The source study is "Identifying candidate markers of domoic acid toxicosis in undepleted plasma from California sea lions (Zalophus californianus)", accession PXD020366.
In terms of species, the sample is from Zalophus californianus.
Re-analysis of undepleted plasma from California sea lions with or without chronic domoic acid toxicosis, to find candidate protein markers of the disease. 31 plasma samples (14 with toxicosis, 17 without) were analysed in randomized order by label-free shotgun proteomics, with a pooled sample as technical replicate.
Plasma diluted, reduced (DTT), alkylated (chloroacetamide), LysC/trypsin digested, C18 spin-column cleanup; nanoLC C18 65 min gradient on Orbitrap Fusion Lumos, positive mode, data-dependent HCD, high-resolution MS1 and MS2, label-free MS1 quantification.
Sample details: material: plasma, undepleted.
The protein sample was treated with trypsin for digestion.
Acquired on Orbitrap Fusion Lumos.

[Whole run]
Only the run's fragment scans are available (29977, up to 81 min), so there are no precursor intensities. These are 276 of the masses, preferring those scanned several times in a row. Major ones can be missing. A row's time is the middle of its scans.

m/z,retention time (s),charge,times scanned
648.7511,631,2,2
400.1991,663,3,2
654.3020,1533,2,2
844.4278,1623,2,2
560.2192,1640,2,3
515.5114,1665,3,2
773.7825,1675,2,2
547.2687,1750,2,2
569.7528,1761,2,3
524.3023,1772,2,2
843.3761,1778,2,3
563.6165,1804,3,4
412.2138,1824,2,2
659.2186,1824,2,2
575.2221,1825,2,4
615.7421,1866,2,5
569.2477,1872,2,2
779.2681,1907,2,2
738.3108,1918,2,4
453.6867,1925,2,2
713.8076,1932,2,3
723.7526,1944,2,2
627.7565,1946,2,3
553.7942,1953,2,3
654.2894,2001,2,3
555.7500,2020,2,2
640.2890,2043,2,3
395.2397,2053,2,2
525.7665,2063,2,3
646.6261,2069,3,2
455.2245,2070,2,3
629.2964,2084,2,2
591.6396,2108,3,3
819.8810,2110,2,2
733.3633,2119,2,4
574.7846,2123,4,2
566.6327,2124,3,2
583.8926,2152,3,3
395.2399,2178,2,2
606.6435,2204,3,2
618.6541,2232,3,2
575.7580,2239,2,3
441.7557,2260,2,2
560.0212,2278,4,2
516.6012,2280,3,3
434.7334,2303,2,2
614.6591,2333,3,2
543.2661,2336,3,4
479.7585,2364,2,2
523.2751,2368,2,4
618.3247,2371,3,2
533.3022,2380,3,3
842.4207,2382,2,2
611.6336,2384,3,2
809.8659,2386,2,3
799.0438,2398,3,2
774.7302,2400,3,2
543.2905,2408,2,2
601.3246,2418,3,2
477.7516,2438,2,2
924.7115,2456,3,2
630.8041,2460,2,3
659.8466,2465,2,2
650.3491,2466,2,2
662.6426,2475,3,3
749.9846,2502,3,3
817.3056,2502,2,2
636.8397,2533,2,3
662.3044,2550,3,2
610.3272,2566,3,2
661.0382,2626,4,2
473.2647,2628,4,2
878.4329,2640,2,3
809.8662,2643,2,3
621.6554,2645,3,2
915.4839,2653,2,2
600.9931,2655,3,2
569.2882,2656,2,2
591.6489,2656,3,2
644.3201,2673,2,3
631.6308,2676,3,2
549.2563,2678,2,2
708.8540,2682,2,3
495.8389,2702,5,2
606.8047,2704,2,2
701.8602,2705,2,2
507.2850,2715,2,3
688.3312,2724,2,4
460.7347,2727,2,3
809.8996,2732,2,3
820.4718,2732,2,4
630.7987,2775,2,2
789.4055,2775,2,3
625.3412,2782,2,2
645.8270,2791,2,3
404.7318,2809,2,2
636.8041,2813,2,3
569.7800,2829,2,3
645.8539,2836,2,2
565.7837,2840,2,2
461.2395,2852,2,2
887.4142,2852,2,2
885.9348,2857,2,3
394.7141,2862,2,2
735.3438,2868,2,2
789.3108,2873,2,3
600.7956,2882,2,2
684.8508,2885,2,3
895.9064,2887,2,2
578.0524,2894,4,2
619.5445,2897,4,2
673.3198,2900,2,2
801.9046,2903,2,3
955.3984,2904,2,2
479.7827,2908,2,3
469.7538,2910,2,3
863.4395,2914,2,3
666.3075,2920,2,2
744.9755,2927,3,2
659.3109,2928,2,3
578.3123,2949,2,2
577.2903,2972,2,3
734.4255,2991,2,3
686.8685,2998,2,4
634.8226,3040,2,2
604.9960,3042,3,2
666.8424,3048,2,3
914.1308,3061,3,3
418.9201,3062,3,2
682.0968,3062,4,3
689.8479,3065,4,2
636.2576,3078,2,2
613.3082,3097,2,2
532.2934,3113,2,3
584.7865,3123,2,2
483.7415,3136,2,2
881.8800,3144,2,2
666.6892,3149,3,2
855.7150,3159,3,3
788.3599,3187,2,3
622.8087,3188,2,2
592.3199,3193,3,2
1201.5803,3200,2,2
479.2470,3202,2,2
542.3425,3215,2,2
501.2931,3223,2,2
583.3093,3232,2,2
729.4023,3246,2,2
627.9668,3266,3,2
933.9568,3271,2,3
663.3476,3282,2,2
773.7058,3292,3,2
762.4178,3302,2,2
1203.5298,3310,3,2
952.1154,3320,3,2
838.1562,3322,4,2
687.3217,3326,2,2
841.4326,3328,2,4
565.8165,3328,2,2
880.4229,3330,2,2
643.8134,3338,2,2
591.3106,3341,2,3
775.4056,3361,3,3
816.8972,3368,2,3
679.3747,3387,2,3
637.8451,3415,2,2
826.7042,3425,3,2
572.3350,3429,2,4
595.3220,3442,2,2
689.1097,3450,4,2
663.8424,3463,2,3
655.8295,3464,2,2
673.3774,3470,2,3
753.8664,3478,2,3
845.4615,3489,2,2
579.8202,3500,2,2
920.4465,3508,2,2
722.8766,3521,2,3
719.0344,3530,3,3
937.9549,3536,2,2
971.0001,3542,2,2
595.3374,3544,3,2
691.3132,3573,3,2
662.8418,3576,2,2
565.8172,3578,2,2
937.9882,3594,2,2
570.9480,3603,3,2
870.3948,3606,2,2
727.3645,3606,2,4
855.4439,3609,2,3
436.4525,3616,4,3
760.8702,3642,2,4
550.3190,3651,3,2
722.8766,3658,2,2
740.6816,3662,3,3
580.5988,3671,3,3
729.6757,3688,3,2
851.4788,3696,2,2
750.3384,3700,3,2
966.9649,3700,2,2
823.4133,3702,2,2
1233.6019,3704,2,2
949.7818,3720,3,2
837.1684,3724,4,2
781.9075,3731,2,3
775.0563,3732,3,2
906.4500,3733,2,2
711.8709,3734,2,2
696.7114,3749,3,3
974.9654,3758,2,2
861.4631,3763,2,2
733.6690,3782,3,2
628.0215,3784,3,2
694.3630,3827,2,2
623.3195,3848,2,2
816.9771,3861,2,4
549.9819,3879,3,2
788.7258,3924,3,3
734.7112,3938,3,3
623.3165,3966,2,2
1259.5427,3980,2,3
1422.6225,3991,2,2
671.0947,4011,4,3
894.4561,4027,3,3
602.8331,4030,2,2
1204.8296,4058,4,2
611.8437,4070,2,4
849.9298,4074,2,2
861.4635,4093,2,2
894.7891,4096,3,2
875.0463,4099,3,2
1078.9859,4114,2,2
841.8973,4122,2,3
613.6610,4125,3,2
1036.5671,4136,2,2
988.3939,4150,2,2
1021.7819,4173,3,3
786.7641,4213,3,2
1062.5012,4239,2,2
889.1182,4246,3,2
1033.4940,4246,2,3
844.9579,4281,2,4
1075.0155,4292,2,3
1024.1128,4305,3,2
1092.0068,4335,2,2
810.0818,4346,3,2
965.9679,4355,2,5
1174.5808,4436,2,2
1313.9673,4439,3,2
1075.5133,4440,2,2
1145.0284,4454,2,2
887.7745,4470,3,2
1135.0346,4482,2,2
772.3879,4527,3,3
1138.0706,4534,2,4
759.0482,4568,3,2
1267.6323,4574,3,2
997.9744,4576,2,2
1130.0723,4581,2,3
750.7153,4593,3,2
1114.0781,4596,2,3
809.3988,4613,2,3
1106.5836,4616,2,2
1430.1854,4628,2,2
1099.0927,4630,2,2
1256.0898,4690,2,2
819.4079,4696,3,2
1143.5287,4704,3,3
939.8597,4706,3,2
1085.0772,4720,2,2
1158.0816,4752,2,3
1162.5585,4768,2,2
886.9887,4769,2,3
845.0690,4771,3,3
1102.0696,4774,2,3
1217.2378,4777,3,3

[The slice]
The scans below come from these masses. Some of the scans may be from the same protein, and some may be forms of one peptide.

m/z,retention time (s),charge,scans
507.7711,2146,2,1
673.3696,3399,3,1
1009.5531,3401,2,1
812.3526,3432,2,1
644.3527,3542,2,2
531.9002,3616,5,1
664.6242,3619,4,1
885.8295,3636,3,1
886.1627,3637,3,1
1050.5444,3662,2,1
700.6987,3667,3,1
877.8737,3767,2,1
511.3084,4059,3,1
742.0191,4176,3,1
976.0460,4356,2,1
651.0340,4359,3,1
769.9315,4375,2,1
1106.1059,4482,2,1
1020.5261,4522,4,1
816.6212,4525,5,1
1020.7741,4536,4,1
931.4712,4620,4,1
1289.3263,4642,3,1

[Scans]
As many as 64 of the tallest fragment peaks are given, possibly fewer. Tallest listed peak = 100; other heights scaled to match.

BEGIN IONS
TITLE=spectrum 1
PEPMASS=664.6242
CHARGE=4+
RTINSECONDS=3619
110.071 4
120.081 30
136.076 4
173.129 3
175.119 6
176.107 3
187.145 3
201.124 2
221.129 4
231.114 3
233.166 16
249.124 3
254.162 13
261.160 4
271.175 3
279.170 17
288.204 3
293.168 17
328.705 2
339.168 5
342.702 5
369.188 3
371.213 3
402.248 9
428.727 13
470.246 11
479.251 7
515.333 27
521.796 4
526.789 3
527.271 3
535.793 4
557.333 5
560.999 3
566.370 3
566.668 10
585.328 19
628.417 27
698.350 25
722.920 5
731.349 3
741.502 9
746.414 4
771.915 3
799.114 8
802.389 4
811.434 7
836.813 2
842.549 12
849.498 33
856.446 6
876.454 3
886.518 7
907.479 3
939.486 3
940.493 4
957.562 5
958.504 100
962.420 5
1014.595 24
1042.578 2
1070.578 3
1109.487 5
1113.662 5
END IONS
Fragment assignments:
- y1 +R, 175.119
- y2 +L, 288.204
- y3 +N, 402.248
- y4 +L, 515.333
- y5 +I, 628.417
- y6 +L, 741.502
- y7 +T, 842.549
- y9 +GD, 1014.595
- y10 +V, 1113.662
- y10++, 557.333
- y13++ +PPH, 722.920
- y15++ +PR, 849.498
- y15+++, 566.668
- y21+++, 799.114
- y22+++ +L, 836.813
- b2 +FL, 261.160
- b8, 958.504
- b13++, 771.915
- b16++ +VGD, 907.479
- y2-NH3, 271.175
- b8-H2O, 940.493
- a2, 233.166
- internal LS-CO, 173.129
- internal LS, 201.124
- internal RP, 254.162
- internal RPD, 369.188
- internal PRPPH, 585.328
- imm. H, 110.071
- imm. F, 120.081
Candidates:
- FLSIERPDPRPPHVGDTLILNLR (0.99)

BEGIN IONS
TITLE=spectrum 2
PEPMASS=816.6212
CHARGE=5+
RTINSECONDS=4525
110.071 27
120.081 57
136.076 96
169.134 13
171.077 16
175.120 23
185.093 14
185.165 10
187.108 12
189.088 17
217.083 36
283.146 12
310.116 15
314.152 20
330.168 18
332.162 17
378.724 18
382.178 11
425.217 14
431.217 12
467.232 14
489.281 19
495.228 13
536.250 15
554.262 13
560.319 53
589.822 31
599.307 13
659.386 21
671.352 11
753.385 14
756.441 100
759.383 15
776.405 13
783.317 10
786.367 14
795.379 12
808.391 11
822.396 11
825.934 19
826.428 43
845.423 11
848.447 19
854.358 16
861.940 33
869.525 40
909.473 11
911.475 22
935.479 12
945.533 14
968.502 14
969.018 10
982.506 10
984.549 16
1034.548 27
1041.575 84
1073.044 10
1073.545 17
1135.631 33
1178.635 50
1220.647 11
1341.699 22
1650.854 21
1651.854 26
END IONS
Fragment assignments:
- y1 +R, 175.120
- y4 +NSL, 489.281
- y5 +A, 560.319
- y6 +V, 659.386
- y7 +P, 756.441
- y7++, 378.724
- y8 +I, 869.525
- y9 +D, 984.549
- y10 +G, 1041.575
- y11 +H, 1178.635
- y11++, 589.822
- y12 +Y, 1341.699
- y12++, 671.352
- y14++ +FY, 826.428
- y15++ +A, 861.940
- y16++ +V, 911.475
- b2 +TD, 217.083
- b3 +L, 330.168
- b4 +T, 431.217
- b14++, 776.405
- b15 +V, 1650.854
- b15++, 825.934
- b19++, 1073.044
- b6-H2O, 599.307
- b18-H2O++, 982.506
- a2, 189.088
- internal PS, 185.093
- internal SV, 187.108
- internal HGD, 310.116
- internal PSF-H2O, 314.152
- internal PSF, 332.162
- internal AFY, 382.178
- internal PSFY, 495.228
- imm. H, 110.071
- imm. F, 120.081
- imm. Y, 136.076
- b19++ M+1, 1073.545
- b15 M+1, 1651.854
Candidates:
- TDLTSVSVFVDHHLVPSFYLVAFYYHGDIPVANSLR (0.99)

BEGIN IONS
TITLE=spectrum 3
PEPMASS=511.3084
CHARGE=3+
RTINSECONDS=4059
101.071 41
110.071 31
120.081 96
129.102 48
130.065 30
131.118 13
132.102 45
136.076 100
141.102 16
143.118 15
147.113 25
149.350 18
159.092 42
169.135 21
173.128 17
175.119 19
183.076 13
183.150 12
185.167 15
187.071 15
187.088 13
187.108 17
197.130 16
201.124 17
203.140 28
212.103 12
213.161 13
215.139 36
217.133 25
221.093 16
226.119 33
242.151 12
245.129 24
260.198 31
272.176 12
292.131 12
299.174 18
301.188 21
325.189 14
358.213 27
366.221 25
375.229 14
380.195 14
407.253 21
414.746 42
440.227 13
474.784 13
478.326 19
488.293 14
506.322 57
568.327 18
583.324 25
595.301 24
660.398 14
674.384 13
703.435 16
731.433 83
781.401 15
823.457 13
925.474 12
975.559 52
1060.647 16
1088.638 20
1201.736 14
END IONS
Fragment assignments:
- y1 +L, 132.102
- y2 +A, 203.140
- b3 +RHL, 407.253
- b4 +V, 506.322
- b6 +PG, 660.398
- b7 +A, 731.433
- b7++, 366.221
- b8++ +P, 414.746
- b9 +F, 975.559
- b10 +L, 1088.638
- b11 +L, 1201.736
- a4, 478.326
- a7, 703.435
- a10, 1060.647
- internal PGA, 226.119
- internal VPGA, 325.189
- internal PFL, 358.213
- internal PGAPFL, 583.324
- imm. Q, 101.071
- imm. H, 110.071
- imm. F, 120.081
Candidates:
- RHLVPGAPFLLQAL (0.99)

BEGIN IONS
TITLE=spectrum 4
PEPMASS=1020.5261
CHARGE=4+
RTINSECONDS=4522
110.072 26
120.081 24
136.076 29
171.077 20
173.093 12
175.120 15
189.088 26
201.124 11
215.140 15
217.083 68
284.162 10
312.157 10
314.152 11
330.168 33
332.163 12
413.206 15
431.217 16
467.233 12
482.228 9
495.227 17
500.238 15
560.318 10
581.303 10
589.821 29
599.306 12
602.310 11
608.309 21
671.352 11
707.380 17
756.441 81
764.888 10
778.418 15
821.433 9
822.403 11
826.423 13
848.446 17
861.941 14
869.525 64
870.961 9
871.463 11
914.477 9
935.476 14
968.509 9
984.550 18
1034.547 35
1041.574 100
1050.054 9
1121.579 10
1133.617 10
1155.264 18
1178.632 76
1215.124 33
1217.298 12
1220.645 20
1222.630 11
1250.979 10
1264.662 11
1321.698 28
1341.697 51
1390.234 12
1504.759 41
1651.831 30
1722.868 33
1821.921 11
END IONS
Same neutral mass as scan 2, at another charge and at about the same time. Recurring here: that scan's y9, y10, y11, y11++, y12, y12++, y14++ and y15++.
Fragment assignments:
- y1 +R, 175.120
- y5, 560.318
- y7 +PV, 756.441
- y8 +I, 869.525
- y9 +D, 984.550
- y10 +G, 1041.574
- y11 +H, 1178.632
- y11++, 589.821
- y12 +Y, 1341.697
- y12++, 671.352
- y13 +Y, 1504.759
- y14 +F, 1651.831
- y14++, 826.423
- y15 +A, 1722.868
- y15++, 861.941
- y21++, 1215.124
- y22++ +V, 1264.662
- b2 +TD, 217.083
- b3 +L, 330.168
- b4 +T, 431.217
- y11-NH3++, 581.303
- b3-H2O, 312.157
- b4-H2O, 413.206
- b5-H2O, 500.238
- b6-H2O, 599.306
- a2, 189.088
- internal SL, 201.124
- internal LT, 215.140
- internal VPS, 284.162
- internal PSF-H2O, 314.152
- internal PSF, 332.163
- internal PSFY, 495.227
- internal PSFYL, 608.309
- internal PSFYLV, 707.380
- imm. H, 110.072
- imm. F, 120.081
- imm. Y, 136.076
Candidates:
- TDLTSVSVFVDHHLVPSFYLVAFYYHGDIPVANSLR (0.90)

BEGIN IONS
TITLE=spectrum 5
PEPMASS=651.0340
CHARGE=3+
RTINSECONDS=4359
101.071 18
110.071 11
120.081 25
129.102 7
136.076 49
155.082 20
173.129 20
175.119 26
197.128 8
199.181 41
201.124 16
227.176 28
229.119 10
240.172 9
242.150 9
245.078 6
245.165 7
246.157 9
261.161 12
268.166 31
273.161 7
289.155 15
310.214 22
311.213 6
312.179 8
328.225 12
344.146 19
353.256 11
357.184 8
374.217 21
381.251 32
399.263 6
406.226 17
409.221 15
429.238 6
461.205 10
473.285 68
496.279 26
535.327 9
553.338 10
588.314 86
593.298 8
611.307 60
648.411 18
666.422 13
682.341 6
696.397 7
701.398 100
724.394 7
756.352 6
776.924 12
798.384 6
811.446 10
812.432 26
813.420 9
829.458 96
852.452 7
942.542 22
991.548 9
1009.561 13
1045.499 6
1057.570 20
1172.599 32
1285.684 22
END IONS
Fragment assignments:
- y1 +R, 175.119
- y2 +A, 246.157
- y3 +Q, 374.217
- y4 +V, 473.285
- y5 +D, 588.314
- y6 +L, 701.398
- y7 +Q, 829.458
- y8 +I, 942.542
- y9 +D, 1057.570
- y10 +D, 1172.599
- y11 +L, 1285.684
- y14++ +PGI, 776.924
- b2 +IL, 227.176
- b3 +T, 328.225
- b4 +A, 399.263
- b6 +PG, 553.338
- b7 +I, 666.422
- b10 +LDD, 1009.561
- y7-H2O, 811.446
- y7-H2O++, 406.226
- b3-H2O, 310.214
- b4-H2O, 381.251
- b6-H2O, 535.327
- b7-H2O, 648.411
- b10-H2O, 991.548
- a2, 199.181
- internal PG, 155.082
- internal LD-CO, 201.124
- internal LD, 229.119
- internal IQ, 242.150
- internal PGI, 268.166
- internal LDD, 344.146
- internal PGILD, 496.279
- internal PGILDD, 611.307
- imm. Q, 101.071
Candidates:
- ILTAPGILDDIQLDVQAR (0.99)

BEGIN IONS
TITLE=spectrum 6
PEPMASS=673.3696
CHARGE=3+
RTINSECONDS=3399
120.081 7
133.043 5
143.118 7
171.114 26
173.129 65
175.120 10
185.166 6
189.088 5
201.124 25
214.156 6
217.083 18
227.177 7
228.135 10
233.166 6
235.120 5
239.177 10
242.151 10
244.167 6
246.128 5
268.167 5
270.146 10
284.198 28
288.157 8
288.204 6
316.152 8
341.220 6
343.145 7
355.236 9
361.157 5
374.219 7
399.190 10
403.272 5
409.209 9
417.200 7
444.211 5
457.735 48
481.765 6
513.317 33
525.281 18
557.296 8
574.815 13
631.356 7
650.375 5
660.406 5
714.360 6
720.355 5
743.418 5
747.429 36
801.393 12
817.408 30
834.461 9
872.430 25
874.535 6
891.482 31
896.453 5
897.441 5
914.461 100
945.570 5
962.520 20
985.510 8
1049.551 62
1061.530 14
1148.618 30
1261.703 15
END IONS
Fragment assignments:
- y1 +R, 175.120
- y5, 513.317
- y6 +H, 650.375
- y7 +P, 747.429
- y7++, 374.219
- y8 +S, 834.461
- y9 +G, 891.482
- y10 +A, 962.520
- y10++, 481.765
- y11 +S, 1049.551
- y11++, 525.281
- y12 +V, 1148.618
- y12++, 574.815
- y13 +L, 1261.703
- y13++, 631.356
- b2 +SI, 201.124
- b3 +S, 288.157
- b4 +E, 417.200
- y15-NH3++, 743.418
- b3-H2O, 270.146
- b4-H2O, 399.190
- a2, 173.129
- internal AV-CO, 143.118
- internal AV, 171.114
- internal SE-CO, 189.088
- internal QL-CO, 214.156
- internal SE, 217.083
- internal LL, 227.177
- internal VQ, 228.135
- internal PH, 235.120
- internal QL, 242.151
- internal PAV, 268.167
- internal SEV, 316.152
- internal VQL, 341.220
- internal QLL, 355.236
- internal SEVQ, 444.211
Candidates:
- SISEVQLLVSAGSPHPAVAR (0.99)

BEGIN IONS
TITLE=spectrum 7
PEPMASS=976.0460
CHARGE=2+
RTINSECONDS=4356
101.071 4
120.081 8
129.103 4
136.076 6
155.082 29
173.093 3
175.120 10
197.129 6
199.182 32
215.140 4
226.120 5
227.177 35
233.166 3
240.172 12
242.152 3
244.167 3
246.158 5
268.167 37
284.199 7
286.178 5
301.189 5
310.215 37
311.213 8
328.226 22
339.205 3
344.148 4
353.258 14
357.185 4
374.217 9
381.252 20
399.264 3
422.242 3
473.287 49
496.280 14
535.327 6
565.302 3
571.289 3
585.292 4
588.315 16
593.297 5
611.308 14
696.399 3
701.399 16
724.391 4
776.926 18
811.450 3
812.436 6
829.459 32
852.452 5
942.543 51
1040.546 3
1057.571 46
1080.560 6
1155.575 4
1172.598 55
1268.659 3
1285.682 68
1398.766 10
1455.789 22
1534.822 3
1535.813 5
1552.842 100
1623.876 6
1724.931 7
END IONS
The same neutral mass as scan 5, in a different charge state and at about the same time. The peaks in common include that scan's y5, y6, y7, y8, y9, y10, y11 and y14++.
Fragment assignments:
- y1 +R, 175.120
- y2 +A, 246.158
- y3 +Q, 374.217
- y4 +V, 473.287
- y5 +D, 588.315
- y6 +L, 701.399
- y7 +Q, 829.459
- y8 +I, 942.543
- y9 +D, 1057.571
- y10 +D, 1172.598
- y11 +L, 1285.682
- y12 +I, 1398.766
- y13 +G, 1455.789
- y14 +P, 1552.842
- y14++, 776.926
- y15 +A, 1623.876
- y16 +T, 1724.931
- b2 +IL, 227.177
- b3 +T, 328.226
- b4 +A, 399.264
- y5-NH3, 571.289
- y7-H2O, 811.450
- y9-NH3, 1040.546
- y10-NH3, 1155.575
- y11-NH3, 1268.659
- y14-H2O, 1534.822
- y14-NH3, 1535.813
- b3-H2O, 310.215
- b4-H2O, 381.252
- b6-H2O, 535.327
- a2, 199.182
- internal PG, 155.082
- internal TA, 173.093
- internal LT-H2O, 197.129
- internal LT, 215.140
- internal APG, 226.120
- internal IQ, 242.152
- internal PGI, 268.167
- internal GIL, 284.199
- internal LTA, 286.178
- internal APGI, 339.205
- internal LDD, 344.148
- internal PGILD, 496.280
- internal PGILDD, 611.308
- imm. Q, 101.071
Candidates:
- ILTAPGILDDIQLDVQAR (0.99)

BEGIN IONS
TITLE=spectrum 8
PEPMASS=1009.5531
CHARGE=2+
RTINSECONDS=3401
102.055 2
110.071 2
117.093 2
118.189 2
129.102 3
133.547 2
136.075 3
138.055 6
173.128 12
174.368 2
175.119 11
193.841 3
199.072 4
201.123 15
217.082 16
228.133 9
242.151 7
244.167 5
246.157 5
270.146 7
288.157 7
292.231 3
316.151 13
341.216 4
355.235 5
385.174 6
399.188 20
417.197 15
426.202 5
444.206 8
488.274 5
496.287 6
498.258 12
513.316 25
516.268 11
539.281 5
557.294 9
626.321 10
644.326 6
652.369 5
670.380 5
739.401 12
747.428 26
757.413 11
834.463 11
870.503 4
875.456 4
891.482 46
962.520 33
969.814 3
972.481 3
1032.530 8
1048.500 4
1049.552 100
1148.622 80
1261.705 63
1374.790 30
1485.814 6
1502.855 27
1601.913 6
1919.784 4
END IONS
Same neutral mass as scan 6, in a different charge state and at about the same time. Recurring here: scan 6's y5, y7, y8, y9, y10, y11, y12 and y13.
Fragment assignments:
- y1 +R, 175.119
- y2 +A, 246.157
- y5 +PAV, 513.316
- y7 +PH, 747.428
- y8 +S, 834.463
- y9 +G, 891.482
- y10 +A, 962.520
- y11 +S, 1049.552
- y12 +V, 1148.622
- y13 +L, 1261.705
- y14 +L, 1374.790
- y15 +Q, 1502.855
- y16 +V, 1601.913
- b2 +SI, 201.123
- b3 +S, 288.157
- b4 +E, 417.197
- b5 +V, 516.268
- b6 +Q, 644.326
- b7 +L, 757.413
- b8 +L, 870.503
- y5-NH3, 496.287
- y11-NH3, 1032.530
- y15-NH3, 1485.814
- b3-H2O, 270.146
- b4-H2O, 399.188
- b5-H2O, 498.258
- b6-H2O, 626.321
- b7-H2O, 739.401
- a2, 173.128
- a5, 488.274
- internal SE-H2O, 199.072
- internal SE, 217.082
- internal VQ, 228.133
- internal QL, 242.151
- internal SEV, 316.151
- internal QLL, 355.235
- imm. E, 102.055
- imm. H, 110.071
Candidates:
- SISEVQLLVSAGSPHPAVAR (0.99)

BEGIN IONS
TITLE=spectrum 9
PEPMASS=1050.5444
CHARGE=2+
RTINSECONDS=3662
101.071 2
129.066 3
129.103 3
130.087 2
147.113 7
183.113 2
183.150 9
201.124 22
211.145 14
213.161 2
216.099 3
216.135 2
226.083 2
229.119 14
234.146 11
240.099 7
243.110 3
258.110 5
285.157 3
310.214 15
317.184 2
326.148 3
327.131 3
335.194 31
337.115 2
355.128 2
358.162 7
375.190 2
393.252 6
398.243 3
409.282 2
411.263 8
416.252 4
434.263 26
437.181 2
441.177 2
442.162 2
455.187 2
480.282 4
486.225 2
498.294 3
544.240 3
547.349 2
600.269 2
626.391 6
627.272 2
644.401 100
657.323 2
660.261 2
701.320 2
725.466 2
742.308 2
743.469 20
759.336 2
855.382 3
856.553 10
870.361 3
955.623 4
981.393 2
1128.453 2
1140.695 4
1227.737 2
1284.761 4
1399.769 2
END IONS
Fragment assignments:
- y1 +K, 147.113
- y2 +S, 234.146
- y3 +T, 335.194
- y4 +V, 434.263
- y5 +I, 547.349
- y6 +P, 644.401
- y7 +V, 743.469
- y8 +I, 856.553
- y9 +V, 955.623
- y11 +GQ, 1140.695
- y12 +S, 1227.737
- y13 +G, 1284.761
- b2 +DL, 229.119
- b3 +E, 358.162
- b4 +Q, 486.225
- b5 +N, 600.269
- b6 +T, 701.320
- y1-H2O, 129.103
- y1-NH3, 130.087
- y2-H2O, 216.135
- y3-H2O, 317.184
- y4-H2O, 416.252
- y6-H2O, 626.391
- b11-NH3, 1128.453
- a2, 201.124
- internal PI-CO, 183.150
- internal PI, 211.145
- internal VI, 213.161
- internal NT, 216.099
- internal EQ-H2O, 240.099
- internal QN, 243.110
- internal EQ, 258.110
- internal GQV, 285.157
- internal IVP, 310.214
- internal GQVI, 398.243
- internal VIVP, 409.282
- internal PIVT, 411.263
- internal PIVTS, 498.294
- imm. Q, 101.071
Candidates:
- DLEQNTDGSGQVIVPIVTSK (0.99)

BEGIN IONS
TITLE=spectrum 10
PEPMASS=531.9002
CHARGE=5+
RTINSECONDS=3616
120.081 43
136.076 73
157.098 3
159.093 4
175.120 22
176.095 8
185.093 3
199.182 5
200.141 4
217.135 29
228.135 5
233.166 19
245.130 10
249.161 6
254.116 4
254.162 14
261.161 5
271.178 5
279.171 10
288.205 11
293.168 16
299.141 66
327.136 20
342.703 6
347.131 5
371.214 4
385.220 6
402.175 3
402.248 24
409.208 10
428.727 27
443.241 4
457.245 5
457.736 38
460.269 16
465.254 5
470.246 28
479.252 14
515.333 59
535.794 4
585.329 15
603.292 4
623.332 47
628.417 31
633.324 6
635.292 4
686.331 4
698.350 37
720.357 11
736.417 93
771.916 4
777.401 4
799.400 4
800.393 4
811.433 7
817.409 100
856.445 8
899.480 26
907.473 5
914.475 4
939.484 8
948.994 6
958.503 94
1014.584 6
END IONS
The same neutral mass as scan 1, at another charge and at about the same time. Shared peaks include that scan's b8, b13++, b16++, y1, y2, y3, y4 and y5.
Fragment assignments:
- y1 +R, 175.120
- y2 +L, 288.205
- y3 +N, 402.248
- y4 +L, 515.333
- y5 +I, 628.417
- b2 +FL, 261.161
- b8, 958.503
- b13++, 771.916
- b16++ +VGD, 907.473
- y2-NH3, 271.178
- y3-NH3, 385.220
- b17-H2O++, 948.994
- a2, 233.166
- internal PRPPH, 585.329
- internal PPHVGD, 603.292
- imm. F, 120.081
Candidates:
- FLSIERPDPRPPHVGDTLILNLR (0.90)

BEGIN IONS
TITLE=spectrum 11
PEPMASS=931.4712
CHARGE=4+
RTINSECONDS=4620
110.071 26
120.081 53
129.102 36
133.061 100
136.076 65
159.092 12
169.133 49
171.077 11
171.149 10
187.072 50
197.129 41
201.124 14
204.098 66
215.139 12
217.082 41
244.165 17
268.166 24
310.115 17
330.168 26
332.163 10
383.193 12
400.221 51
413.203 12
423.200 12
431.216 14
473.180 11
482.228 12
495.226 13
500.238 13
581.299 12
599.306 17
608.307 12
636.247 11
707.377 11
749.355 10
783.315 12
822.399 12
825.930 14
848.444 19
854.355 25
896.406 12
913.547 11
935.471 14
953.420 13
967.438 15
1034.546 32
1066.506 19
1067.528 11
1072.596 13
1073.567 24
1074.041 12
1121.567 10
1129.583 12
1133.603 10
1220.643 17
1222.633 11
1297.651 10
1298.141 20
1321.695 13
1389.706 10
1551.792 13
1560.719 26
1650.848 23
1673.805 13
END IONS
Against scan 2, this peptide measures about 356.21 Da lighter. Shared peaks include that scan's b2, b3, b4, b15 and b15++. Moved by the same mass: that scan's y5 to 204.098 (y2 here), y7 to 400.221 (y4 here).
Fragment assignments:
- y1 +N, 133.061
- y2 +A, 204.098
- y4 +PV, 400.221
- b2 +TD, 217.082
- b3 +L, 330.168
- b4 +T, 431.216
- b14, 1551.792
- b15 +V, 1650.848
- b15++, 825.930
- b20++, 1129.583
- y2-NH3, 187.072
- y4-NH3, 383.193
- b4-H2O, 413.203
- b5-H2O, 500.238
- b6-H2O, 599.306
- internal VP-CO, 169.133
- internal VP, 197.129
- internal LT, 215.139
- internal PVA, 268.166
- internal HGD, 310.115
- internal PSF, 332.163
- internal HGDI, 423.200
- internal YHGD, 473.180
- internal PSFY, 495.226
- internal PSFYL, 608.307
- internal PSFYLV, 707.377
- imm. H, 110.071
- imm. F, 120.081
- imm. Y, 136.076
Candidates:
- TDLTSVSVFVDHHLVPSFYLVAFYYHGDIPVAN (0.90)

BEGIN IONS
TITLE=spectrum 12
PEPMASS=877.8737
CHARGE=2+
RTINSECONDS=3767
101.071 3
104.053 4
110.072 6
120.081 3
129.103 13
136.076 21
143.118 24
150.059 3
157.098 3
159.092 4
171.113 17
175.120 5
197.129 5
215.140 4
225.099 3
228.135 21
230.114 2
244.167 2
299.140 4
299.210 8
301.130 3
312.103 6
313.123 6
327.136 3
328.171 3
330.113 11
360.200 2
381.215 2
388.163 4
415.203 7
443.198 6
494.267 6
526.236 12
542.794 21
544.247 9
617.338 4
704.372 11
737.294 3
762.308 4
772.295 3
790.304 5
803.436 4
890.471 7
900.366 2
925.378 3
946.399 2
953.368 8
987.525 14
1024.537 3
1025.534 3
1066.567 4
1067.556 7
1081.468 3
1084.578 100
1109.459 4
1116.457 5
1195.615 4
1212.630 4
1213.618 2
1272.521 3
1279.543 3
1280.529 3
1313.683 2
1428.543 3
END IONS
Fragment assignments:
- y1 +M, 150.059
- y2 +Y, 313.123
- y11, 1428.543
- b2 +AV, 171.113
- b3 +G, 228.135
- a2, 143.118
- internal SHY, 388.163
- imm. M, 104.053
- imm. H, 110.072
- imm. F, 120.081
- imm. Y, 136.076
Candidates:
- AVGVSEDSFSHYYYM (0.70)

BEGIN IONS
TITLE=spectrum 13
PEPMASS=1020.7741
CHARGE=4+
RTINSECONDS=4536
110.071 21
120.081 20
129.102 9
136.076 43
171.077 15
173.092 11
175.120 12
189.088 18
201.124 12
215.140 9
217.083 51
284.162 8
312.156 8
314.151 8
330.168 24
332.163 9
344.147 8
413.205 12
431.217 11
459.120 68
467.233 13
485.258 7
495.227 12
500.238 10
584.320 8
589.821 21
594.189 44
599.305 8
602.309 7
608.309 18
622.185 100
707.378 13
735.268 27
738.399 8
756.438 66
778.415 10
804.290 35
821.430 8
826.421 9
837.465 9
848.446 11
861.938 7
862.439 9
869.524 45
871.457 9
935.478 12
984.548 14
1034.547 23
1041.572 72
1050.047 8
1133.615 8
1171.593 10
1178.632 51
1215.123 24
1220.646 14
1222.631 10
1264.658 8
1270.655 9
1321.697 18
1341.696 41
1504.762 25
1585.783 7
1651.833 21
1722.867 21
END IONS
Fragment assignments:
- y1 +R, 175.120
- y7, 756.438
- y8 +I, 869.524
- y9 +D, 984.548
- y10 +G, 1041.572
- y11 +H, 1178.632
- y11++, 589.821
- y12 +Y, 1341.696
- y13 +Y, 1504.762
- y14 +F, 1651.833
- y14++, 826.421
- y15 +A, 1722.867
- y15++, 861.938
- y21++, 1215.123
- y22++ +V, 1264.658
- b2 +TD, 217.083
- b3 +L, 330.168
- b4 +T, 431.217
- b3-H2O, 312.156
- b4-H2O, 413.205
- b5-H2O, 500.238
- b6-H2O, 599.305
- a2, 189.088
- internal SL, 201.124
- internal LT, 215.140
- internal VPS, 284.162
- internal PSF-H2O, 314.151
- internal PSF, 332.163
- internal PSFY, 495.227
- internal PSFYL, 608.309
- internal PSFYLV, 707.378
- imm. H, 110.071
- imm. F, 120.081
- imm. Y, 136.076
- y15++ M+1, 862.439
Candidates:
- TDLTSVSVFVDHHLVPSFYLVAFYYHGDIPVANSLR via the M+1 peak (0.90)

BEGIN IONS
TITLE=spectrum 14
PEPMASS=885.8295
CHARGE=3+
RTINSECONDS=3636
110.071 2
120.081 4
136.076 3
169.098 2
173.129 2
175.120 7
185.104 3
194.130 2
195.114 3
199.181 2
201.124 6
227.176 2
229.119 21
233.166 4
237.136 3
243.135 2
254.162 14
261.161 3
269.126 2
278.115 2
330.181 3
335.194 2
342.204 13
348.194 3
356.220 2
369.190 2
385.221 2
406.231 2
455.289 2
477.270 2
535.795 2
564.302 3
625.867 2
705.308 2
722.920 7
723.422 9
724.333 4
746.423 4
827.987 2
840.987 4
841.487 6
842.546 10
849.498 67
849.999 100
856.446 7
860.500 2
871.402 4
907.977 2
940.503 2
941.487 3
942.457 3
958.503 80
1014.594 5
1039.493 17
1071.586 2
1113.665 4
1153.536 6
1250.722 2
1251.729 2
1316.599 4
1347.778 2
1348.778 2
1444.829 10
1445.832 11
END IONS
The same neutral mass as scan 1, at another charge and at about the same time. Shared peaks include scan 1's b2, b8, y1, y7, y9, y10, y13++ and y15++.
Fragment assignments:
- y1 +R, 175.120
- y7, 842.546
- y9 +GD, 1014.594
- y10 +V, 1113.665
- y11 +H, 1250.722
- y11++, 625.867
- y12 +P, 1347.778
- y13 +P, 1444.829
- y13++, 722.920
- y15++ +PR, 849.498
- b2 +FL, 261.161
- b3 +S, 348.194
- b6 +IER, 746.423
- b8 +PD, 958.503
- y3-NH3, 385.221
- y15-NH3++, 840.987
- b3-H2O, 330.181
- a2, 233.166
- internal LS-CO, 173.129
- internal PP, 195.114
- internal LI-CO, 199.181
- internal LS, 201.124
- internal LI, 227.176
- internal HV, 237.136
- internal IE, 243.135
- internal RP, 254.162
- internal RPD, 369.190
- imm. H, 110.071
- imm. F, 120.081
- y13++ M+1, 723.422
- y15-NH3++ M+1, 841.487
- y15++ M+1, 849.999
- y11 M+1, 1251.729
- y12 M+1, 1348.778
- y13 M+1, 1445.832
Candidates:
- FLSIERPDPRPPHVGDTLILNLR (0.99)
Further peaks fit a co-eluting peptide: VELLYNPAFC[Carbamidomethyl]SAATSK [z=2] - b2 229.119, y3 335.194, b3 342.204, y4 406.231, b4 455.289, y5 477.270, y6 564.302, y7 724.333, y8 871.402, y10 1039.493, y11 1153.536, y12 1316.599

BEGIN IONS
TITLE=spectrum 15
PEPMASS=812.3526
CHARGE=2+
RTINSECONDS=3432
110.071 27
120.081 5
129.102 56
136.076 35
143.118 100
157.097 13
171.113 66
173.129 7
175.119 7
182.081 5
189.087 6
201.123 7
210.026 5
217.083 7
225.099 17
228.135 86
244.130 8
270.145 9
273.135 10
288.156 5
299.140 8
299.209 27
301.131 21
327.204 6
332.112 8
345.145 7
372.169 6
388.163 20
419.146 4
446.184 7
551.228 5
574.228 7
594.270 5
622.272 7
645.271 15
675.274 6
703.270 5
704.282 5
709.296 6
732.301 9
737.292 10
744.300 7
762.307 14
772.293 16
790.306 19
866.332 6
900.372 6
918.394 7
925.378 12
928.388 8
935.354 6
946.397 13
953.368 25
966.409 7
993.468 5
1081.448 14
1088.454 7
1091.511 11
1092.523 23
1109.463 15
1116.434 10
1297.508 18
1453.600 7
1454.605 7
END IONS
Fragment assignments:
- y1 +Y, 182.081
- y2 +Y, 345.145
- y4 +HY, 645.271
- y5 +S, 732.301
- y7 +SF, 966.409
- y8 +D, 1081.448
- y10 +SE, 1297.508
- y12 +GV, 1453.600
- b2 +AV, 171.113
- b3 +G, 228.135
- b4 +V, 327.204
- a2, 143.118
- a4, 299.209
- internal VG-CO, 129.102
- internal VG, 157.097
- internal SE-CO, 189.087
- internal SE, 217.083
- internal SH, 225.099
- internal GVS, 244.130
- internal HY-CO, 273.135
- internal HY, 301.131
- internal SED, 332.112
- internal FSH, 372.169
- internal SHY, 388.163
- internal SEDS, 419.146
- internal SHYY, 551.228
- imm. H, 110.071
- imm. F, 120.081
- imm. Y, 136.076
- y12 M+1, 1454.605
Candidates:
- AVGVSEDSFSHYYY (0.99)

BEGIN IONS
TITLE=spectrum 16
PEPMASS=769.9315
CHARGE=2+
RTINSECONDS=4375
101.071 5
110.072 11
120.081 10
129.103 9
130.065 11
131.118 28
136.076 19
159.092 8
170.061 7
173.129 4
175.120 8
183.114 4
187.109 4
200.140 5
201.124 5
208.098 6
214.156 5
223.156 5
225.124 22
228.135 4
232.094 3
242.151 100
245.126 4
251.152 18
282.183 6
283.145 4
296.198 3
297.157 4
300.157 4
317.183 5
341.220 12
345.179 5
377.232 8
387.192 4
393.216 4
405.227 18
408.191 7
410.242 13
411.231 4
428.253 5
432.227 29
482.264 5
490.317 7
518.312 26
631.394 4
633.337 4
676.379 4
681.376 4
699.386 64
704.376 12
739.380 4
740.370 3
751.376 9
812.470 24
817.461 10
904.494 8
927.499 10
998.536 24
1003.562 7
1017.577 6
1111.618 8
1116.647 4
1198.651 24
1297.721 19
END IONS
Fragment assignments:
- y3 +HLY, 432.227
- y6 +PGL, 699.386
- y7 +L, 812.470
- y8 +D, 927.499
- y9 +A, 998.536
- y10 +I, 1111.618
- y11 +S, 1198.651
- y12 +V, 1297.721
- b2 +LQ, 242.151
- b3 +V, 341.220
- b4 +S, 428.253
- b2-NH3, 225.124
- b4-H2O, 410.242
- a2, 214.156
- internal SI-CO, 173.129
- internal SI-H2O, 183.114
- internal VS, 187.109
- internal QV-CO, 200.140
- internal SI, 201.124
- internal LH-CO, 223.156
- internal QV, 228.135
- internal LH, 251.152
- internal IAD, 300.157
- internal SIAD, 387.192
- internal PGLH, 405.227
- internal PGLHL, 518.312
- imm. Q, 101.071
- imm. H, 110.072
- imm. Y, 136.076
Candidates:
- LQVSIADLPGLHLY (0.99)

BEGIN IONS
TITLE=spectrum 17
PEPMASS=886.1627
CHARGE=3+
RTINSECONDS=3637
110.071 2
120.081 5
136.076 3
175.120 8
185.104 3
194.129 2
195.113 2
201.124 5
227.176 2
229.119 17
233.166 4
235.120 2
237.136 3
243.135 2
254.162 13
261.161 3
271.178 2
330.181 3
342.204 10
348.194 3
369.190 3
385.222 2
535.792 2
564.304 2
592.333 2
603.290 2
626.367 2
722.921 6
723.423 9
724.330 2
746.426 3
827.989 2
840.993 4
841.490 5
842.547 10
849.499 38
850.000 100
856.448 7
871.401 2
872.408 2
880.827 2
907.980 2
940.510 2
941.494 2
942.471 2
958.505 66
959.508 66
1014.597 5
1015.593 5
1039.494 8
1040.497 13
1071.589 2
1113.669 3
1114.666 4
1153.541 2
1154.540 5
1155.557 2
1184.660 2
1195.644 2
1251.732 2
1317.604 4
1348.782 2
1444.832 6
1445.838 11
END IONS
Fragment assignments:
- y1 +R, 175.120
- y7, 842.547
- y9 +GD, 1014.597
- y10 +V, 1113.669
- y13 +PPH, 1444.832
- y13++, 722.921
- y15++ +PR, 849.499
- b2 +FL, 261.161
- b3 +S, 348.194
- b6 +IER, 746.426
- b8 +PD, 958.505
- y2-NH3, 271.178
- y3-NH3, 385.222
- y15-NH3++, 840.993
- b3-H2O, 330.181
- a2, 233.166
- internal RPD, 369.190
- internal PPHVGD, 603.290
- imm. H, 110.071
- imm. F, 120.081
- y13++ M+1, 723.423
- y15-NH3++ M+1, 841.490
- y15++ M+1, 850.000
- b8 M+1, 959.508
- y9 M+1, 1015.593
- y10 M+1, 1114.666
- y13 M+1, 1445.838
Candidates:
- FLSIERPDPRPPHVGDTLILNLR via the M+1 peak (0.90)

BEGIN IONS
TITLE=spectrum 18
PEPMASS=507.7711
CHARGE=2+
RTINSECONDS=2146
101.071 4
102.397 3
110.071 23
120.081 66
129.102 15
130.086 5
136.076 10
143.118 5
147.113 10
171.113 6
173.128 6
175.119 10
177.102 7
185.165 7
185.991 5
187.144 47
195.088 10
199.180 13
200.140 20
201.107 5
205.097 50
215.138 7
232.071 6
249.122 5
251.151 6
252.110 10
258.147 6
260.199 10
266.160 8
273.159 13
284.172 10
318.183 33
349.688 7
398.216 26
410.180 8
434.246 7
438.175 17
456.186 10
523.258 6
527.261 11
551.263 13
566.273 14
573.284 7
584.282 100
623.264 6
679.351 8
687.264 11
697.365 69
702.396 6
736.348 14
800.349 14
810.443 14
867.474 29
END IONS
Fragment assignments:
- y1 +K, 147.113
- y2 +H, 284.172
- y4 +GG, 398.216
- y5 +E, 527.261
- y6 +G, 584.282
- y7 +L, 697.365
- y8 +L, 810.443
- y9 +G, 867.474
- y9++, 434.246
- b2 +FG, 205.097
- b3 +L, 318.183
- y1-H2O, 129.102
- y1-NH3, 130.086
- y2-H2O, 266.160
- y6-H2O, 566.273
- y7-H2O, 679.351
- a2, 177.102
- internal GL-CO, 143.118
- internal GL, 171.113
- internal GH, 195.088
- internal GGH, 252.110
- imm. H, 110.071
- imm. F, 120.081
Candidates:
- FGLLGEGGHK (0.99)

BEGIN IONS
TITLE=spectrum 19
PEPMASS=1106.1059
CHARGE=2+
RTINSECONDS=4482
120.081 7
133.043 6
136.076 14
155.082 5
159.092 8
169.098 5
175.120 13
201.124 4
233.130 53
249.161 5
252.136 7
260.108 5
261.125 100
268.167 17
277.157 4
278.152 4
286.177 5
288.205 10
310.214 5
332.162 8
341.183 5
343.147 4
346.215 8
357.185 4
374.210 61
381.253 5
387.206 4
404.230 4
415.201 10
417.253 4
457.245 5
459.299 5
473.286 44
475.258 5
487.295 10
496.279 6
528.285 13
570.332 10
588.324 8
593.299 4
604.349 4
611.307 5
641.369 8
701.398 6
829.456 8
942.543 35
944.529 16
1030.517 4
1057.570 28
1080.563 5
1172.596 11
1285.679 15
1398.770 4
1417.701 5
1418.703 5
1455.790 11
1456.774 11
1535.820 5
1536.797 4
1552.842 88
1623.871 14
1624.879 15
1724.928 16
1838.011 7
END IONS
Against scan 5, this peptide measures about 260.12 Da heavier. The peaks in common include that scan's y1, y4, y6, y7, y8, y9, y10 and y11. Shifted by that mass: scan 5's b2 to 487.295 (b4 here).
Fragment assignments:
- y1 +R, 175.120
- y4 +VQA, 473.286
- y6 +LD, 701.398
- y7 +Q, 829.456
- y8 +I, 942.543
- y9 +D, 1057.570
- y10 +D, 1172.596
- y11 +L, 1285.679
- y12 +I, 1398.770
- y13 +G, 1455.790
- y14 +P, 1552.842
- y15 +A, 1623.871
- y16 +T, 1724.928
- b2 +PY, 261.125
- b3 +I, 374.210
- b4 +L, 487.295
- b17, 1838.011
- y14-NH3, 1535.820
- b5-H2O, 570.332
- b6-H2O, 641.369
- a2, 233.130
- a3, 346.215
- a4, 459.299
- internal PG, 155.082
- internal AP, 169.098
- internal YI-CO, 249.161
- internal PGI, 268.167
- internal YI, 277.157
- internal LTA, 286.177
- internal PGIL, 381.253
- internal PGILD, 496.279
- internal PGILDD, 611.307
- imm. Y, 136.076
- y15 M+1, 1624.879
Candidates:
- PYILTAPGILDDIQLDVQAR (0.99)

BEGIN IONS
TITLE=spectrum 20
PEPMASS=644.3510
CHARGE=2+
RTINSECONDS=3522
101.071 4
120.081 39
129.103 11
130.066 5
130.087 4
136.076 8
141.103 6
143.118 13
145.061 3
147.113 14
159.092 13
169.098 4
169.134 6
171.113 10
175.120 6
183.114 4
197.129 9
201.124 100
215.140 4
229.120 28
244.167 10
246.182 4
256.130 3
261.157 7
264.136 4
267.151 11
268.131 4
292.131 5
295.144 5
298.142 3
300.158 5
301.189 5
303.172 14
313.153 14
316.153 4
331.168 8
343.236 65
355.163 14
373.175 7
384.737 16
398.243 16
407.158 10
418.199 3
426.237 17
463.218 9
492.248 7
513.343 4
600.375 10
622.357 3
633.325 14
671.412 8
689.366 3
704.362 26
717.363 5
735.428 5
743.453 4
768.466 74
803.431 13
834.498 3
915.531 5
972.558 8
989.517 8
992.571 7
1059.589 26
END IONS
Fragment assignments:
- y1 +K, 147.113
- y2 +V, 246.182
- y3 +P, 343.236
- y5 +GI, 513.343
- y6 +S, 600.375
- y7 +A, 671.412
- y8 +P, 768.466
- y8++, 384.737
- y9 +F, 915.531
- y10 +G, 972.558
- y11 +S, 1059.589
- b2 +DI, 229.120
- b3 +S, 316.153
- b4 +G, 373.175
- y1-H2O, 129.103
- y1-NH3, 130.087
- b3-H2O, 298.142
- b4-H2O, 355.163
- a2, 201.124
- internal PA-CO, 141.103
- internal GI-CO, 143.118
- internal SG, 145.061
- internal PA, 169.098
- internal PV-CO, 169.134
- internal GI, 171.113
- internal PV, 197.129
- internal PAS, 256.130
- internal SGF, 292.131
- internal PASG, 313.153
- internal PASGI, 426.237
- imm. F, 120.081
Candidates:
- DISGFPASGIPVK (0.99)

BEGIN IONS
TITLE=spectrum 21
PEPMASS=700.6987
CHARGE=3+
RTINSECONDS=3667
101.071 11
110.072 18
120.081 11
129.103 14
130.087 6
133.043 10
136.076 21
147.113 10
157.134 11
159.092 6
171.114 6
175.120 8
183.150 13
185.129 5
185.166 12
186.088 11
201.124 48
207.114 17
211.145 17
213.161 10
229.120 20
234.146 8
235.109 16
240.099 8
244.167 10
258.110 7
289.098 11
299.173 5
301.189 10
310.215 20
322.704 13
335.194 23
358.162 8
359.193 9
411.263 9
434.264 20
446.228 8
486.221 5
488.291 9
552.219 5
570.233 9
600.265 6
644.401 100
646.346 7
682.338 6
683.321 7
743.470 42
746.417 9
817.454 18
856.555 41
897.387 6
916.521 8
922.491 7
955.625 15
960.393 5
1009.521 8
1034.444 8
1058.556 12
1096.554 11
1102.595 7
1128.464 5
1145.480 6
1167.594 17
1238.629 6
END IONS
Same neutral mass as scan 9, at another charge and at about the same time. Recurring here: scan 9's y1, y2, y3, y4, y6, y7, y8 and y9.
Fragment assignments:
- y1 +K, 147.113
- y2 +S, 234.146
- y3 +T, 335.194
- y4 +V, 434.264
- y6 +PI, 644.401
- y6++, 322.704
- y7 +V, 743.470
- y8 +I, 856.555
- y9 +V, 955.625
- b2 +DL, 229.120
- b3 +E, 358.162
- b4 +Q, 486.221
- b5 +N, 600.265
- b9, 960.393
- b11 +GQ, 1145.480
- y1-H2O, 129.103
- y1-NH3, 130.087
- a2, 201.124
- internal PI-CO, 183.150
- internal VI-CO, 185.166
- internal GQ, 186.088
- internal PI, 211.145
- internal VI, 213.161
- internal EQ-H2O, 240.099
- internal EQ, 258.110
- internal IVP, 310.215
- internal PIVT, 411.263
- imm. Q, 101.071
Candidates:
- DLEQNTDGSGQVIVPIVTSK (0.99)

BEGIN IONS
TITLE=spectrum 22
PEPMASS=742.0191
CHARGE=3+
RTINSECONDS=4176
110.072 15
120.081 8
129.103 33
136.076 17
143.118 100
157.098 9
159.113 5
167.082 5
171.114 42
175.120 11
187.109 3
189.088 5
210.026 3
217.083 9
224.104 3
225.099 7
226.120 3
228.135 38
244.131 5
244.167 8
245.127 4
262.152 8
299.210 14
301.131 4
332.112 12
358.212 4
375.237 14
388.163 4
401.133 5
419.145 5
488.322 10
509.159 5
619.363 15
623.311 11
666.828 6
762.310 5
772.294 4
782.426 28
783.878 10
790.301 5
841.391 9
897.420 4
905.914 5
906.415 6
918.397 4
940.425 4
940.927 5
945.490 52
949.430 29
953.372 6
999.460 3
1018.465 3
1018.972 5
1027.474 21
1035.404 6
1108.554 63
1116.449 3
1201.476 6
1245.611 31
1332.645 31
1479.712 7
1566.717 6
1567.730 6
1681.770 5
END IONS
Relative to scan 15, the neutral mass is about 600.34 Da heavier. The peaks in common include scan 15's b2 and b3. Shifted by that mass: scan 15's y1 to 782.426 (y6 here), y2 to 945.490 (y7 here), y4 to 1245.611 (y9 here), y5 to 1332.645 (y10 here), y8 to 1681.770 (y13 here).
Fragment assignments:
- y1 +R, 175.120
- y2 +S, 262.152
- y3 +L, 375.237
- y4 +I, 488.322
- y5 +M, 619.363
- y6 +Y, 782.426
- y7 +Y, 945.490
- y8 +Y, 1108.554
- y9 +H, 1245.611
- y9++, 623.311
- y10 +S, 1332.645
- y10++, 666.828
- y11 +F, 1479.712
- y12++ +S, 783.878
- y13 +D, 1681.770
- y13++, 841.391
- y14++ +E, 905.914
- y15++ +S, 949.430
- y17++ +GV, 1027.474
- b2 +AV, 171.114
- b3 +G, 228.135
- y2-NH3, 245.127
- y3-NH3, 358.212
- y15-H2O++, 940.425
- y17-H2O++, 1018.465
- a2, 143.118
- internal VG-CO, 129.103
- internal VG, 157.098
- internal VS-CO, 159.113
- internal VS, 187.109
- internal SE-CO, 189.088
- internal SE, 217.083
- internal SH, 225.099
- internal GVS-H2O, 226.120
- internal GVS, 244.131
- internal HY, 301.131
- internal SED, 332.112
- internal SHY, 388.163
- internal SEDS, 419.145
- imm. H, 110.072
- imm. F, 120.081
- imm. Y, 136.076
- y14++ M+1, 906.415
- y15-H2O++ M+1, 940.927
- y17-H2O++ M+1, 1018.972
Candidates:
- AVGVSEDSFSHYYYMILSR (0.99)

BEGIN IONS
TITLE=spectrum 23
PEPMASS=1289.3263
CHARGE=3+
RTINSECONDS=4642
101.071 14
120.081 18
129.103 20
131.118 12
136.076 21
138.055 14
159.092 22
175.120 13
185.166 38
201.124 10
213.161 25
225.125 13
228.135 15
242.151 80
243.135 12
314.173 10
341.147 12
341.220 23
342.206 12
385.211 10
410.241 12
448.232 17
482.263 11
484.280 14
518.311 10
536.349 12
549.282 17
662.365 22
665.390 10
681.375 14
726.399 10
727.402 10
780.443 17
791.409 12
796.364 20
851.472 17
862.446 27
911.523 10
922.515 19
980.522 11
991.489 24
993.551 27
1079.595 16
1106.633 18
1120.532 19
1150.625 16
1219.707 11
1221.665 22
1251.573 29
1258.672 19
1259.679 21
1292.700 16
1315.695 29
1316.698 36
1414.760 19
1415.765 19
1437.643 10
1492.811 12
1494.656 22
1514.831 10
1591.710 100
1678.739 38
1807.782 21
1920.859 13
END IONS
Fragment assignments:
- y1 +R, 175.120
- y3 +SW, 448.232
- y4 +T, 549.282
- y5 +L, 662.365
- y6 +E, 791.409
- y7 +A, 862.446
- y8 +E, 991.489
- y9 +E, 1120.532
- y10 +M, 1251.573
- y12 +GE, 1437.643
- y13 +G, 1494.656
- y14 +P, 1591.710
- y14++, 796.364
- y15 +S, 1678.739
- y16 +E, 1807.782
- y17 +I, 1920.859
- b2 +LQ, 242.151
- b3 +V, 341.220
- b7, 727.402
- b2-NH3, 225.125
- b4-H2O, 410.241
- internal SI, 201.124
- internal QV, 228.135
- internal IE, 243.135
- internal AEL, 314.173
- internal PGGE, 341.147
- internal PGLHL, 518.311
- internal PGLHLY, 681.375
- imm. Q, 101.071
- imm. Y, 136.076
- imm. W, 159.092
Candidates:
- LQVSIADLPGLHLYVAAAIIESPGGEMEEAELTSWR (0.99)

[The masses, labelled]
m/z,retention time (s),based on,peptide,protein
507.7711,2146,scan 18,FGLLGEGGHK,Complement C4-B-like (A0A6J2DQU4)
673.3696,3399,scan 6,SISEVQLLVSAGSPHPAVAR,Complement C4-B-like (A0A6J2DQU4)
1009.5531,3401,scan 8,SISEVQLLVSAGSPHPAVAR,Complement C4-B-like (A0A6J2DQU4)
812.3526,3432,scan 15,AVGVSEDSFSHYYY,Complement C4-B-like (A0A6J2DQU4)
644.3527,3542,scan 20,DISGFPASGIPVK,Complement C4-B-like (A0A6J2DQU4)
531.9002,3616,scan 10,FLSIERPDPRPPHVGDTLILNLR,Complement C4-B-like (A0A6J2DQU4)
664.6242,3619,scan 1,FLSIERPDPRPPHVGDTLILNLR,Complement C4-B-like (A0A6J2DQU4)
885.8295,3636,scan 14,FLSIERPDPRPPHVGDTLILNLR,Complement C4-B-like (A0A6J2DQU4)
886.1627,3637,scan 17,FLSIERPDPRPPHVGDTLILNLR via the M+1 peak,Complement C4-B-like (A0A6J2DQU4)
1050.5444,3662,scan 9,DLEQNTDGSGQVIVPIVTSK,Complement C4-B-like (A0A6J2DQU4)
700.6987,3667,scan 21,DLEQNTDGSGQVIVPIVTSK,Complement C4-B-like (A0A6J2DQU4)
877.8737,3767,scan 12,AVGVSEDSFSHYYYM (uncertain),"Complement C4-B-like (A0A6J2DQU4), if the peptide is right"
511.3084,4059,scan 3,RHLVPGAPFLLQAL,Complement C4-B-like (A0A6J2DQU4)
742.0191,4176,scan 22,AVGVSEDSFSHYYYMILSR,Complement C4-B-like (A0A6J2DQU4)
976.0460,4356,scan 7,ILTAPGILDDIQLDVQAR,Complement C4-B-like (A0A6J2DQU4)
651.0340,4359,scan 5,ILTAPGILDDIQLDVQAR,Complement C4-B-like (A0A6J2DQU4)
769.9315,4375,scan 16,LQVSIADLPGLHLY,Complement C4-B-like (A0A6J2DQU4)
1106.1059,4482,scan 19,PYILTAPGILDDIQLDVQAR,Complement C4-B-like (A0A6J2DQU4)
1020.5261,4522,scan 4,TDLTSVSVFVDHHLVPSFYLVAFYYHGDIPVANSLR,Complement C4-B-like (A0A6J2DQU4)
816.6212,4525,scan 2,TDLTSVSVFVDHHLVPSFYLVAFYYHGDIPVANSLR,Complement C4-B-like (A0A6J2DQU4)
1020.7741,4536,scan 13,TDLTSVSVFVDHHLVPSFYLVAFYYHGDIPVANSLR via the M+1 peak,Complement C4-B-like (A0A6J2DQU4)
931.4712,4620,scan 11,TDLTSVSVFVDHHLVPSFYLVAFYYHGDIPVAN,Complement C4-B-like (A0A6J2DQU4)
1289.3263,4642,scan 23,LQVSIADLPGLHLYVAAAIIESPGGEMEEAELTSWR,Complement C4-B-like (A0A6J2DQU4)

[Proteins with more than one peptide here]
- Scans 1, 2, 3, 4, 5, 6, 7, 8, 9, 10, 11, 13, 14, 15, 16, 17, 18, 19, 20, 21, 22 and 23: 14 peptides of Complement C4-B-like (LOC113927201, A0A6J2DQU4). These scans cover residues 249-268, 283-292, 325-360, 375-388, 391-403, 418-457, 470-511 and 523-558 of its 1742 residues. Scan 12 may belong here too.